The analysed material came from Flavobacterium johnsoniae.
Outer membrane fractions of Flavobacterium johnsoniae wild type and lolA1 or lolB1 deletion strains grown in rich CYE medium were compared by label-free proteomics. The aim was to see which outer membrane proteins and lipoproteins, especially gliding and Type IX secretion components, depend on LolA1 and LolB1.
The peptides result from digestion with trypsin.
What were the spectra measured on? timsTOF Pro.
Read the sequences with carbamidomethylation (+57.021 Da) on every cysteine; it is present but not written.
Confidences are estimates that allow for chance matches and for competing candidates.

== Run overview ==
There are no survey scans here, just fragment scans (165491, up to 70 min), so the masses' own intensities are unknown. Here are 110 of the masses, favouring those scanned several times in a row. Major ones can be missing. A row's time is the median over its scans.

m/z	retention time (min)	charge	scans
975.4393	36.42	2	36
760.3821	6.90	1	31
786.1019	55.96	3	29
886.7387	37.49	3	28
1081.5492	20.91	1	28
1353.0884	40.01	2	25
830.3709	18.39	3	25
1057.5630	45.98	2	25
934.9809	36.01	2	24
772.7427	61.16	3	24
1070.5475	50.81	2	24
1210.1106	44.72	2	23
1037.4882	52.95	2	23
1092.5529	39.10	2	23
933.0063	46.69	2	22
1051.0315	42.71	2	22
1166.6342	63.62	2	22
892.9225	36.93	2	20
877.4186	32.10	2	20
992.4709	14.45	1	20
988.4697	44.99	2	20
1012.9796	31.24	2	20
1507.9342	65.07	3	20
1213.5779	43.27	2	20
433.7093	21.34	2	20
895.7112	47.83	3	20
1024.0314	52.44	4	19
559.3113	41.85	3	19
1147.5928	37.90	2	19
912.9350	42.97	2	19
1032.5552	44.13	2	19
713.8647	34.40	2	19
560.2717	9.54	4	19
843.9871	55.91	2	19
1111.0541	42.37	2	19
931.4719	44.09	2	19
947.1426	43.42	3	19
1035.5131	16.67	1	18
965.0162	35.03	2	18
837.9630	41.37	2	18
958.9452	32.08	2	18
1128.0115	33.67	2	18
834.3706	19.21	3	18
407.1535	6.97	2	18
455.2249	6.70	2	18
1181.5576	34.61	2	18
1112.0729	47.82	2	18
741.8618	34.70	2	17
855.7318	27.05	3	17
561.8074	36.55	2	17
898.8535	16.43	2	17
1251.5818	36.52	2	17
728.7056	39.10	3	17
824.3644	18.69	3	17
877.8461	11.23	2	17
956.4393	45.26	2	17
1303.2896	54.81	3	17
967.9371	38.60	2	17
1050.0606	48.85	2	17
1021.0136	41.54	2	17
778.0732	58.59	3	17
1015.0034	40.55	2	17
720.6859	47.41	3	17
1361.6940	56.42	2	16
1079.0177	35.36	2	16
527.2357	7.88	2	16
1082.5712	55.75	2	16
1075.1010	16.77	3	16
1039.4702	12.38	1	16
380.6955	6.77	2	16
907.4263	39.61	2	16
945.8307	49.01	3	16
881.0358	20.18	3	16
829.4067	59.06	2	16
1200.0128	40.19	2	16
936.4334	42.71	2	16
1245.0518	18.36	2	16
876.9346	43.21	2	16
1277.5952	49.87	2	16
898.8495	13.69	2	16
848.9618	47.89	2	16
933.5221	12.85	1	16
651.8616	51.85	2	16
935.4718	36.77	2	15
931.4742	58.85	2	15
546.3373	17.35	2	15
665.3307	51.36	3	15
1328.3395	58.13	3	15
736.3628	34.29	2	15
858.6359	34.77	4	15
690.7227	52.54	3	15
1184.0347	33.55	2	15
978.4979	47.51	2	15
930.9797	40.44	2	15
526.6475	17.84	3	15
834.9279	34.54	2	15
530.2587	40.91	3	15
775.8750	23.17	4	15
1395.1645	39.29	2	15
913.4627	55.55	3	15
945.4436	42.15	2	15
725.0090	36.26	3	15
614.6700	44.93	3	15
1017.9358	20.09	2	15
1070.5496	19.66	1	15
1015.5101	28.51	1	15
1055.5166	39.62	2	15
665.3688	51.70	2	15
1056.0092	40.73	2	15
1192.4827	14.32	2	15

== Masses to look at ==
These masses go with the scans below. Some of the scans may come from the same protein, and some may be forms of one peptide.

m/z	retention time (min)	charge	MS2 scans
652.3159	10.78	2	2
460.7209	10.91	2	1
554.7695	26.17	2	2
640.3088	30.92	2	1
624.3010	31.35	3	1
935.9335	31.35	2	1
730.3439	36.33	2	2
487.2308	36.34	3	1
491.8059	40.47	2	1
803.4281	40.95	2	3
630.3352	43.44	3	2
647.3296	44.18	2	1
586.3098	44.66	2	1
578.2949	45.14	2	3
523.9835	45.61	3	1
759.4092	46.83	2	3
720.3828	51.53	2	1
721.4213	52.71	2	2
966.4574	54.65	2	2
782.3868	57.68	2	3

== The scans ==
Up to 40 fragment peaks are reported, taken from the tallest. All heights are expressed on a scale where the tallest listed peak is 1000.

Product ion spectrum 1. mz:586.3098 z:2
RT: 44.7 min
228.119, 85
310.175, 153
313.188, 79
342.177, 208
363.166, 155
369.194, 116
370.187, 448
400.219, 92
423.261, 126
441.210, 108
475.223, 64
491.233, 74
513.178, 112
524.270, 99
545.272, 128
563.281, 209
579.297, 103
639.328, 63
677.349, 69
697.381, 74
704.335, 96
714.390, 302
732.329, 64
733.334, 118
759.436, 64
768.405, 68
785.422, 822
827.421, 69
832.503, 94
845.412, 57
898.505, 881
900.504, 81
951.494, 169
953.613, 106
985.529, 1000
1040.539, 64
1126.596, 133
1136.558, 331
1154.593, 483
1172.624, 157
Peptide: WSLAQYIYK
Confidence: 0.99
Identified fragments: 310.175 = y(2) | 423.261 = y(3) | 714.390 = y(5) | 785.422 = y(6) | 898.505 = y(7) | 985.529 = y(8) | 768.405 = y(6)-NH3 | 369.194 = b(3)-H2O | 732.329 = b(6)-NH3 | 845.412 = b(7)-NH3 | 313.188 = int LAQ | 363.166 = int AQY | 400.219 = int SLAQ

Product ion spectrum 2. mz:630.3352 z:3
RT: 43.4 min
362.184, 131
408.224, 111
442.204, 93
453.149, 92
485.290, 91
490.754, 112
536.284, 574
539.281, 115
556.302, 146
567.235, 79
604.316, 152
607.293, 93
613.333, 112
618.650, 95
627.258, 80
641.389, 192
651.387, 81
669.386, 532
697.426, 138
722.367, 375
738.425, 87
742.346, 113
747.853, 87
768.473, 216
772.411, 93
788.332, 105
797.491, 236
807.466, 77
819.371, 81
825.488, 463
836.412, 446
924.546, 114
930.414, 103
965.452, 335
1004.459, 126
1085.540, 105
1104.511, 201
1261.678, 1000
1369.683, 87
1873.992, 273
Peptide: GADKIALVGVENWGANFK
Confidence: 0.99
Identified fragments: 408.224 = y(3) | 536.284 = y(5) | 722.367 = y(6) | 836.412 = y(7) | 965.452 = y(8) | 556.302 = b(6) | 669.386 = b(7) | 768.473 = b(8) | 825.488 = b(9) | 924.546 = b(10) | 819.371 = y(7)-NH3 | 1104.511 = y(10)-NH3 | 539.281 = b(6)-NH3 | 651.387 = b(7)-H2O | 807.466 = b(9)-H2O | 797.491 = a(9)

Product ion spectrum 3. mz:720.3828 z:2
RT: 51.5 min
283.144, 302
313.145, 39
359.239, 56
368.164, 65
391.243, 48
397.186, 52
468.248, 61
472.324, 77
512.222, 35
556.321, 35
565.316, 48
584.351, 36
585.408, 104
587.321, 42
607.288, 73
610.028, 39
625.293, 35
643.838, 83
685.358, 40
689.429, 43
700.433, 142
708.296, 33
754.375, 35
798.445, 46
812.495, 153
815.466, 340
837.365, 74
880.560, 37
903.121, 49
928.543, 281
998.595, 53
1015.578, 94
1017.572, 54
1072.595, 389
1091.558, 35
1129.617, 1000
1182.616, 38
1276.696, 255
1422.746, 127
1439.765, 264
Peptide: YFGGSLDDLLLAR
Confidence: 0.99
Identified fragments: 359.239 = y(3) | 472.324 = y(4) | 585.408 = y(5) | 700.433 = y(6) | 815.466 = y(7) | 928.543 = y(8) | 1015.578 = y(9) | 1072.595 = y(10) | 1129.617 = y(11) | 565.316 = y(11)^2 | 1276.696 = y(12) | 368.164 = b(3) | 512.222 = b(5) | 625.293 = b(6) | 798.445 = y(7)-NH3 | 607.288 = b(6)-H2O | 283.144 = a(2)

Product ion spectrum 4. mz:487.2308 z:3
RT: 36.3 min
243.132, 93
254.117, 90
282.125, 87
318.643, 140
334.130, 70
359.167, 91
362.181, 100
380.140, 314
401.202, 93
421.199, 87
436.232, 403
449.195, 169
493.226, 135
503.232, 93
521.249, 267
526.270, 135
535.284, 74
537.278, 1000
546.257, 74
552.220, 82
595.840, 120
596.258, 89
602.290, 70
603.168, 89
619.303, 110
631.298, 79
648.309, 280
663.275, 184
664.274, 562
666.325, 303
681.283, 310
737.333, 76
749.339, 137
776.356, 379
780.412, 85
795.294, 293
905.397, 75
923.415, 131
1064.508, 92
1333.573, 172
Peptide: EMHPWLETFNR
Confidence: 0.90
Identified fragments: 436.232 = y(3) | 537.278 = y(4) | 666.325 = y(5) | 681.283 = b(5) | 923.415 = b(7) | 648.309 = y(5)-H2O | 380.140 = b(3)-H2O | 663.275 = b(5)-H2O | 776.356 = b(6)-H2O | 905.397 = b(7)-H2O | 421.199 = int HPW | 526.270 = int PWLE

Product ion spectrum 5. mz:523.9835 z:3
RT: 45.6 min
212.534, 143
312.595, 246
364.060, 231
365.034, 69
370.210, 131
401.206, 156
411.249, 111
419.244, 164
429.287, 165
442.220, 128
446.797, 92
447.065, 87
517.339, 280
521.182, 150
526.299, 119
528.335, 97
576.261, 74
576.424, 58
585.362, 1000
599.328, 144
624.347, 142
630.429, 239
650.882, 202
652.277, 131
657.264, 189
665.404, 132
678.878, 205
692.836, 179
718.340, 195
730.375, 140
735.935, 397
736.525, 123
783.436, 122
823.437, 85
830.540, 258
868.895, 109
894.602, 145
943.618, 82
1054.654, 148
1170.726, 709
Peptide: VGIMPEITVIELKK
Confidence: 0.99
Identified fragments: 517.339 = y(4) | 630.429 = y(5) | 830.540 = y(7) | 943.618 = y(8) | 585.362 = y(10)^2 | 650.882 = y(11)^2 | 735.935 = y(13)^2 | 1054.654 = y(9)-H2O | 823.437 = b(8)-H2O

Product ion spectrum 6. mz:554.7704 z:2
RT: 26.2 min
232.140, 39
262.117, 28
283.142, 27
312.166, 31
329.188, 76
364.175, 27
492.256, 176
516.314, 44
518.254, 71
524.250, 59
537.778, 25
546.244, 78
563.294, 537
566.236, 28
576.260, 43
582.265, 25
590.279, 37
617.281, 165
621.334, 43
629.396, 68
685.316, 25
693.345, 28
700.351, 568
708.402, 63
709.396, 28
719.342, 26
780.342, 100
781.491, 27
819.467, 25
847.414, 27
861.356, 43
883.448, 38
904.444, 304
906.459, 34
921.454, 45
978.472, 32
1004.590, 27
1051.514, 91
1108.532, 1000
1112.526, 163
Peptide: GFGFHAYPGR
Confidence: 0.99
Identified fragments: 232.140 = y(2) | 329.188 = y(3) | 492.256 = y(4) | 563.294 = y(5) | 700.351 = y(6) | 847.414 = y(7) | 904.444 = y(8) | 1051.514 = y(9) | 262.117 = b(3) | 546.244 = b(5) | 617.281 = b(6) | 780.342 = b(7) | 312.166 = y(3)-NH3 | 1108.532 = prec

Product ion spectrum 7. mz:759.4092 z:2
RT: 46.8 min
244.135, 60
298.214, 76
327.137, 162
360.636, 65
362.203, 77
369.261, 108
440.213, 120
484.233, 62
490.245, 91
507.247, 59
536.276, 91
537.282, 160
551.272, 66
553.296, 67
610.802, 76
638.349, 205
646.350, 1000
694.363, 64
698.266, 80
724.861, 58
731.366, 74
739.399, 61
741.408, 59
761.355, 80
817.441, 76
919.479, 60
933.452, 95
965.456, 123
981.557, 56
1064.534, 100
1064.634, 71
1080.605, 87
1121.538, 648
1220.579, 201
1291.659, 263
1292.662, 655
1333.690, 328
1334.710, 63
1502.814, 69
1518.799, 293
Compared with scan 2, this peptide measures about 371.18 Da lighter. Shared peaks include that scan's y(5) and y(8). Moved by the same mass: that scan's b(7) to 298.214 (b(3) here).
Peptide: IALVGVENWGANFK
Confidence: 0.90
Identified fragments: 536.276 = y(5) | 965.456 = y(8) | 1064.534 = y(9) | 1121.538 = y(10) | 610.802 = y(11)^2 | 1333.690 = y(12) | 298.214 = b(3) | 694.363 = y(13)-NH3^2

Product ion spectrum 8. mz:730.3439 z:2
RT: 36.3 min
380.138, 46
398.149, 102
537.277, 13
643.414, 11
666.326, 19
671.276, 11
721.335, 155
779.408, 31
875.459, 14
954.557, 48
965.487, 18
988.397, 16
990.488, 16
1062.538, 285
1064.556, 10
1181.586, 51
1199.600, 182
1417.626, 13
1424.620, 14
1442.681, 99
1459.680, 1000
Peptide: EMHPWLETFNR
Confidence: 0.99
Identified fragments: 537.277 = y(4) | 666.326 = y(5) | 779.408 = y(6) | 965.487 = y(7) | 1062.538 = y(8) | 1199.600 = y(9) | 398.149 = b(3) | 1181.586 = y(9)-H2O | 380.138 = b(3)-H2O | 721.335 = prec-H2O^2 | 1459.680 = prec

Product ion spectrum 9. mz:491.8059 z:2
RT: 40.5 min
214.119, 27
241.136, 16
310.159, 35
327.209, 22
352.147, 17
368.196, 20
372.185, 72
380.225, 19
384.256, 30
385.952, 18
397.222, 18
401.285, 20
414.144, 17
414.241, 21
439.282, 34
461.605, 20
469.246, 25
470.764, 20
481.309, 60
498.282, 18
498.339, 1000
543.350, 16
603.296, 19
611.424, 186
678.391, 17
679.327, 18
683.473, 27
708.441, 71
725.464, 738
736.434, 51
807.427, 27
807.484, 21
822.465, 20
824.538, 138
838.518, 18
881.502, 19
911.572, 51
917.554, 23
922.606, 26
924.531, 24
Peptide: ASVNIPLLR
Confidence: 0.99
Identified fragments: 401.285 = y(3) | 498.339 = y(4) | 611.424 = y(5) | 725.464 = y(6) | 824.538 = y(7) | 911.572 = y(8) | 372.185 = b(4) | 384.256 = y(3)-NH3 | 481.309 = y(4)-NH3 | 708.441 = y(6)-NH3 | 678.391 = b(7)-NH3 | 214.119 = int VN

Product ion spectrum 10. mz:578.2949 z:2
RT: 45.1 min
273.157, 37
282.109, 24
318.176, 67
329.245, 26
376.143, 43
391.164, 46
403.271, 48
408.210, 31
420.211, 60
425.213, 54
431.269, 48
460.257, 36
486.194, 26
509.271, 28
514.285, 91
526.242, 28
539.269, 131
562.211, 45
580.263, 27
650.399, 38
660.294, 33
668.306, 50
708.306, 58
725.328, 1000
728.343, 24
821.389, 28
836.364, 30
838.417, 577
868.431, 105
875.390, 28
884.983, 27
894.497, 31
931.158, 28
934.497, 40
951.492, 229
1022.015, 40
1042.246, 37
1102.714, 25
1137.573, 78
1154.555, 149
Peptide: GFLIGENFMK
Confidence: 0.99
Identified fragments: 539.269 = y(4) | 668.306 = y(5) | 725.328 = y(6) | 838.417 = y(7) | 951.492 = y(8) | 318.176 = b(3) | 431.269 = b(4) | 708.306 = y(6)-NH3 | 821.389 = y(7)-NH3 | 403.271 = a(4) | 391.164 = int ENF

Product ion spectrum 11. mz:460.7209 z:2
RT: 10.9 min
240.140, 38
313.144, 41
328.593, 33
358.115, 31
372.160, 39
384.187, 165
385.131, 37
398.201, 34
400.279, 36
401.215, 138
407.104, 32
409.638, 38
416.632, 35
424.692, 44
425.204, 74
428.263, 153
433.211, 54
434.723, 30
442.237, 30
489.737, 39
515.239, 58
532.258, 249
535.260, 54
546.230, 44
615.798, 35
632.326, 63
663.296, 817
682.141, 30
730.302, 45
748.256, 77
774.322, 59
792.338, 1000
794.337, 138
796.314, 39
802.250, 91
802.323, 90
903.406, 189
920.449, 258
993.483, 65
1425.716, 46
Peptide: KEMMPER
Confidence: 0.99
Identified fragments: 401.215 = y(3) | 532.258 = y(4) | 663.296 = y(5) | 792.338 = y(6) | 384.187 = y(3)-NH3 | 774.322 = y(6)-H2O | 372.160 = b(3)-NH3

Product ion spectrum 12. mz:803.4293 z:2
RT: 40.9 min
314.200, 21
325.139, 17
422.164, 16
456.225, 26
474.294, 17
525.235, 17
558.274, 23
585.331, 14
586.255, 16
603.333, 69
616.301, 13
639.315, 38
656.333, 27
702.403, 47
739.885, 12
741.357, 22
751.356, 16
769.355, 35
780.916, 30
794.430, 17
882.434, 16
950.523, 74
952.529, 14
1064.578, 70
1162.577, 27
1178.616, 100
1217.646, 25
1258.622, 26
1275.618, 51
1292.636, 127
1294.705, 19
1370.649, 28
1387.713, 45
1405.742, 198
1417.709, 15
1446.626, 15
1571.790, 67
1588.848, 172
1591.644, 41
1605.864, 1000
Peptide: SIINNNFTVEEVVK
Confidence: 0.99
Identified fragments: 474.294 = y(4) | 603.333 = y(5) | 702.403 = y(6) | 950.523 = y(8) | 1064.578 = y(9) | 1178.616 = y(10) | 1292.636 = y(11) | 1405.742 = y(12) | 656.333 = b(6) | 585.331 = y(5)-H2O | 1275.618 = y(11)-NH3 | 1387.713 = y(12)-H2O | 639.315 = b(6)-NH3 | 794.430 = prec-H2O^2 | 1605.864 = prec | 456.225 = int INNN

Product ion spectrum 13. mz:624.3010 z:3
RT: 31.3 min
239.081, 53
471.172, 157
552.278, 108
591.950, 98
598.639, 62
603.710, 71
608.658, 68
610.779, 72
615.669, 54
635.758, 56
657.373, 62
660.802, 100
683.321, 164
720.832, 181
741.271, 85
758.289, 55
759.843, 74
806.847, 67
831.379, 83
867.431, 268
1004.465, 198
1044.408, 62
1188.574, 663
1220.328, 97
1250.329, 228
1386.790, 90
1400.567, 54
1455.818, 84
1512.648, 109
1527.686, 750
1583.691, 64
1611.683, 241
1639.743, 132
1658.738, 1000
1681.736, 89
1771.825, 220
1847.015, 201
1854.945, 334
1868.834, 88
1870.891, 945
Peptide: VLMSHDPSHWEYEIK
Confidence: 0.99
Identified fragments: 867.431 = y(6) | 1188.574 = y(9) | 720.832 = y(11)^2 | 1527.686 = y(12) | 1658.738 = y(13) | 1771.825 = y(14) | 683.321 = b(6) | 1004.465 = b(9) | 1611.683 = b(13) | 1583.691 = a(13) | 1870.891 = prec

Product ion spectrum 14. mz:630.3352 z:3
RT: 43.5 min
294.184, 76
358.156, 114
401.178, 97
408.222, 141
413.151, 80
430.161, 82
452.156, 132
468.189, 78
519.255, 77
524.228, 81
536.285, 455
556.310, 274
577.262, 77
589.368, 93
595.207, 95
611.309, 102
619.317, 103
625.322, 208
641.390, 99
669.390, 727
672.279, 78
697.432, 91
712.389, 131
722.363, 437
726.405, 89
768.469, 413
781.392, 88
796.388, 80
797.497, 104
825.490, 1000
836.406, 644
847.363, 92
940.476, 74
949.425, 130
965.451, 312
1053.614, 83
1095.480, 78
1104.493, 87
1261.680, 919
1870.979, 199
The same precursor as scan 2 and at about the same time. Recurring here: scan 2's b(7), b(8), b(9), y(3), y(5), y(6), y(7) and y(8).
Peptide: GADKIALVGVENWGANFK
Confidence: 0.99
Identified fragments: 294.184 = y(2) | 408.222 = y(3) | 536.285 = y(5) | 722.363 = y(6) | 836.406 = y(7) | 965.451 = y(8) | 556.310 = b(6) | 669.390 = b(7) | 768.469 = b(8) | 825.490 = b(9) | 1053.614 = b(11) | 519.255 = y(5)-NH3 | 1104.493 = y(10)-NH3

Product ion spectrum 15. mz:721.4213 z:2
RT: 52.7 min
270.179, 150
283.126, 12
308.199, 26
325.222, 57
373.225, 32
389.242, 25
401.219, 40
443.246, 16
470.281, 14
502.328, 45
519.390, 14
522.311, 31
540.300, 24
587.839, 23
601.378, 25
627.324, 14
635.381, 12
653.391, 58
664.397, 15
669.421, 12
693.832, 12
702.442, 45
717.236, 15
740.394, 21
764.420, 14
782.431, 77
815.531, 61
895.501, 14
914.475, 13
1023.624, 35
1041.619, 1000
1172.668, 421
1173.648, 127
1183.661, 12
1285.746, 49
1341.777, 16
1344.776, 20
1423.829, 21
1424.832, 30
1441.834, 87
Against scan 5, the neutral mass is about 128.10 Da lighter. Shifted by that mass: scan 5's y(4) to 389.242 (y(3) here), y(5) to 502.328 (y(4) here), y(7) to 702.442 (y(6) here), y(8) to 815.531 (y(7) here).
Peptide: VGIMPEITVIELK
Confidence: 0.99
Identified fragments: 389.242 = y(3) | 502.328 = y(4) | 702.442 = y(6) | 815.531 = y(7) | 1041.619 = y(9) | 1172.668 = y(10) | 1285.746 = y(11) | 270.179 = b(3) | 401.219 = b(4) | 627.324 = b(6) | 740.394 = b(7) | 1023.624 = y(9)-H2O | 373.225 = a(4) | 1441.834 = prec | 653.391 = int PEITVI

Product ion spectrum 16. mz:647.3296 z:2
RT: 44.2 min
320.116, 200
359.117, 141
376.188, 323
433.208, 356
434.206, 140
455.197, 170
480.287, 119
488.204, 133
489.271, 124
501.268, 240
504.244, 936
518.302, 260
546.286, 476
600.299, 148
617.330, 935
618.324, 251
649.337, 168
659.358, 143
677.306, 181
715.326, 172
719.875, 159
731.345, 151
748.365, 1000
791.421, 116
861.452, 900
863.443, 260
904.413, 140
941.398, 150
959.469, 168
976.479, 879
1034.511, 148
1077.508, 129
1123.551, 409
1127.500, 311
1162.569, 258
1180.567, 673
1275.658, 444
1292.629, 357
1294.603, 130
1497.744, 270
Peptide: IGFDLMLNENK
Confidence: 0.99
Identified fragments: 504.244 = y(4) | 617.330 = y(5) | 748.365 = y(6) | 861.452 = y(7) | 976.479 = y(8) | 1123.551 = y(9) | 1180.567 = y(10) | 433.208 = b(4) | 546.286 = b(5) | 600.299 = y(5)-NH3 | 731.345 = y(6)-NH3 | 959.469 = y(8)-NH3 | 1162.569 = y(10)-H2O | 518.302 = a(5) | 376.188 = int FDL

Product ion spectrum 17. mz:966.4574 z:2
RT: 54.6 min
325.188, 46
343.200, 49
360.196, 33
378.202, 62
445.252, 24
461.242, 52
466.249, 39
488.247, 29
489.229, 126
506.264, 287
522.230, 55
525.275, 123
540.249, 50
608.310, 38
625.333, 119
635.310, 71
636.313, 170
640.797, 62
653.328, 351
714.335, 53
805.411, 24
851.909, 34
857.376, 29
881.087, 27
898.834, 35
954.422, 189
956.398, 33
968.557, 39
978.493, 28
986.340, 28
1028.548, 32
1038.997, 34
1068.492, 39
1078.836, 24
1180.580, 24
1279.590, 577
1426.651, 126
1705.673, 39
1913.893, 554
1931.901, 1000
Peptide: QTIYFPDLPDEFDGFK
Confidence: 0.90
Identified fragments: 857.376 = y(7) | 954.422 = y(8) | 1279.590 = y(11) | 1426.651 = y(12) | 851.909 = y(14)^2 | 343.200 = b(3) | 506.264 = b(4) | 653.328 = b(5) | 978.493 = b(8) | 325.188 = b(3)-H2O | 488.247 = b(4)-H2O | 489.229 = b(4)-NH3 | 635.310 = b(5)-H2O | 636.313 = b(5)-NH3 | 625.333 = a(5) | 360.196 = int TIY-H2O | 378.202 = int TIY | 525.275 = int TIYF

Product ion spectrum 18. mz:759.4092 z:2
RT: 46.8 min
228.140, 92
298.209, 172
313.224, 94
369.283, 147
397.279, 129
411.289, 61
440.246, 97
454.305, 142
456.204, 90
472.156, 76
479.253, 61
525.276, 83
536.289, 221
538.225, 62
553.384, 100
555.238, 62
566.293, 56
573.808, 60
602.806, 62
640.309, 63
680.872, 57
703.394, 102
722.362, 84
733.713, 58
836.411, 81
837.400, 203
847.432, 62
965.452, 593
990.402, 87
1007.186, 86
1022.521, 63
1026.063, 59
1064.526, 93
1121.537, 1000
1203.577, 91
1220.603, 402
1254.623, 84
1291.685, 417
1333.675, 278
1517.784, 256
Same precursor as scan 7 and at about the same time. Shared peaks include that scan's b(3), y(5), y(8), y(9), y(10) and y(12).
Peptide: IALVGVENWGANFK
Confidence: 0.99
Identified fragments: 479.253 = y(4) | 536.289 = y(5) | 722.362 = y(6) | 836.411 = y(7) | 965.452 = y(8) | 1064.526 = y(9) | 1121.537 = y(10) | 1220.603 = y(11) | 1333.675 = y(12) | 298.209 = b(3) | 397.279 = b(4) | 454.305 = b(5) | 1203.577 = y(11)-NH3 | 1022.521 = b(10)-NH3 | 369.283 = a(4)

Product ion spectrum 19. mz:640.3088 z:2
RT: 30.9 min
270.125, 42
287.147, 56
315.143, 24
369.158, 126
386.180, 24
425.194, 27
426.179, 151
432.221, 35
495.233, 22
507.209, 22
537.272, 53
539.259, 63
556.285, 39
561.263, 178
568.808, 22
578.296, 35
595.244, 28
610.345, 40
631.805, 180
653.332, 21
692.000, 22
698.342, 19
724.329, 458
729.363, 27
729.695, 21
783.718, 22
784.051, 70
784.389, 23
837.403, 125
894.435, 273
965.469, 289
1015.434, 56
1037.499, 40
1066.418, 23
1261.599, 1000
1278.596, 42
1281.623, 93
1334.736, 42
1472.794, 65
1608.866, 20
Peptide: QWAGLYEEAGR
Confidence: 0.99
Identified fragments: 432.221 = y(4) | 561.263 = y(5) | 724.329 = y(6) | 837.403 = y(7) | 894.435 = y(8) | 965.469 = y(9) | 315.143 = b(2) | 386.180 = b(3) | 556.285 = b(5) | 369.158 = b(3)-NH3 | 425.194 = b(4)-H2O | 426.179 = b(4)-NH3 | 539.259 = b(5)-NH3 | 287.147 = a(2) | 631.805 = prec-NH3^2

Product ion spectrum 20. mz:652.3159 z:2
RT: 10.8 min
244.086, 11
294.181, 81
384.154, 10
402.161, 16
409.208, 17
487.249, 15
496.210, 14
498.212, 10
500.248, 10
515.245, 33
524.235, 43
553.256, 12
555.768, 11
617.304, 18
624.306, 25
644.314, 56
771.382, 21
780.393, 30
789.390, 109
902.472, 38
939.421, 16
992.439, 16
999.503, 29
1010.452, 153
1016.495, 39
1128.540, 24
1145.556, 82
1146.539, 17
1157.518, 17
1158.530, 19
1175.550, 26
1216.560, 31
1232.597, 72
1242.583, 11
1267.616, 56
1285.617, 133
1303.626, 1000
Peptide: ASENLHKDDFK
Confidence: 0.99
Identified fragments: 294.181 = y(2) | 409.208 = y(3) | 524.235 = y(4) | 789.390 = y(6) | 902.472 = y(7) | 1145.556 = y(9) | 1232.597 = y(10) | 402.161 = b(4) | 515.245 = b(5) | 780.393 = b(7) | 1010.452 = b(9) | 1157.518 = b(10) | 771.382 = y(6)-H2O | 500.248 = y(8)-NH3^2 | 1128.540 = y(9)-NH3 | 384.154 = b(4)-H2O | 992.439 = b(9)-H2O | 487.249 = a(5) | 1303.626 = prec | 1158.530 = b(10)+i

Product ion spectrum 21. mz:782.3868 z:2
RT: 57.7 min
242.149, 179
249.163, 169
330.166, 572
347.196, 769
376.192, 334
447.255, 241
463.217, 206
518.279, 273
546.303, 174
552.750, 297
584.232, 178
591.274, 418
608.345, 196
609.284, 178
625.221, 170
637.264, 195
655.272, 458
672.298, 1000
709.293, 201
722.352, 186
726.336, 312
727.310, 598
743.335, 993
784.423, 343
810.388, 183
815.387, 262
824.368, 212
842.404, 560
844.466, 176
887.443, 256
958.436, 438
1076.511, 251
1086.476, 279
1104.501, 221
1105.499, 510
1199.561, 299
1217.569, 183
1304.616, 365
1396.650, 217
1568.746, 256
Peptide: TENAGQAAVDFISQL
Confidence: 0.90
Identified fragments: 347.196 = y(3) | 672.298 = b(7) | 743.335 = b(8) | 842.404 = b(9) | 1104.501 = b(11) | 1304.616 = b(13) | 242.149 = y(2)-H2O | 330.166 = y(3)-NH3 | 584.232 = b(6)-NH3 | 655.272 = b(7)-NH3 | 1076.511 = a(11) | 463.217 = int DFIS

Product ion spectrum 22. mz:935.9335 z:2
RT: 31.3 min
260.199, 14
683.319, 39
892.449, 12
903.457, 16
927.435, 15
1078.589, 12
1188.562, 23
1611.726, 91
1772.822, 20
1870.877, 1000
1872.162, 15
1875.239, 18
Peptide: VLMSHDPSHWEYEIK
Confidence: 0.60
Identified fragments: 260.199 = y(2) | 1188.562 = y(9) | 683.319 = b(6) | 927.435 = prec-NH3^2 | 1870.877 = prec

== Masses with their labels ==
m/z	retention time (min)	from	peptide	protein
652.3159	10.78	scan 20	ASENLHKDDFK	Calcineurin-like phosphoesterase domain-containing protein (A0A1M6RAF8)
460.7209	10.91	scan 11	KEMMPER	Calcineurin-like phosphoesterase domain-containing protein (A0A1M6RAF8)
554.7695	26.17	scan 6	GFGFHAYPGR	Calcineurin-like phosphoesterase domain-containing protein (A0A1M6RAF8)
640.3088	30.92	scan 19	QWAGLYEEAGR	Calcineurin-like phosphoesterase domain-containing protein (A0A1M6RAF8)
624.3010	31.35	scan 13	VLMSHDPSHWEYEIK	Calcineurin-like phosphoesterase domain-containing protein (A0A1M6RAF8)
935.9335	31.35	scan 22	VLMSHDPSHWEYEIK (uncertain)	Calcineurin-like phosphoesterase domain-containing protein (A0A1M6RAF8), if the peptide is right
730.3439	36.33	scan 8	EMHPWLETFNR	Calcineurin-like phosphoesterase domain-containing protein (A0A1M6RAF8)
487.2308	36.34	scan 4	EMHPWLETFNR	Calcineurin-like phosphoesterase domain-containing protein (A0A1M6RAF8)
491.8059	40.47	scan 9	ASVNIPLLR	trpC
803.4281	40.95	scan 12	SIINNNFTVEEVVK	trpC
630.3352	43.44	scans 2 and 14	GADKIALVGVENWGANFK	Calcineurin-like phosphoesterase domain-containing protein (A0A1M6RAF8)
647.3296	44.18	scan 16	IGFDLMLNENK	Calcineurin-like phosphoesterase domain-containing protein (A0A1M6RAF8)
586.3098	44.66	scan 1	WSLAQYIYK	Calcineurin-like phosphoesterase domain-containing protein (A0A1M6RAF8)
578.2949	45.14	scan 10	GFLIGENFMK	trpC
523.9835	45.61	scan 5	VGIMPEITVIELKK	Calcineurin-like phosphoesterase domain-containing protein (A0A1M6RAF8)
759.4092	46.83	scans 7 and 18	IALVGVENWGANFK	Calcineurin-like phosphoesterase domain-containing protein (A0A1M6RAF8)
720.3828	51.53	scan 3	YFGGSLDDLLLAR	trpC
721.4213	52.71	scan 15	VGIMPEITVIELK	Calcineurin-like phosphoesterase domain-containing protein (A0A1M6RAF8)
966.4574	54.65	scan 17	QTIYFPDLPDEFDGFK	Calcineurin-like phosphoesterase domain-containing protein (A0A1M6RAF8)
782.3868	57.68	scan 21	TENAGQAAVDFISQL	trpC

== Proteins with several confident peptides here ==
- Scans 1, 2, 4, 5, 6, 7, 8, 11, 13, 14, 15, 16, 17, 18, 19 and 20: 13 peptides of Calcineurin-like phosphoesterase domain-containing protein (SAMN05444388_101305, A0A1M6RAF8). These scans cover residues 108-114, 149-164, 210-220, 263-273, 278-295, 303-328, 357-376 and 383-406 of its 411 residues. Scan 22 may belong here too.
- Scans 3, 9, 10, 12 and 21: 5 peptides of Indole-3-glycerol phosphate synthase (trpC, A5FA71). These scans cover residues 63-76, 94-115 and 235-259 of its 259 residues.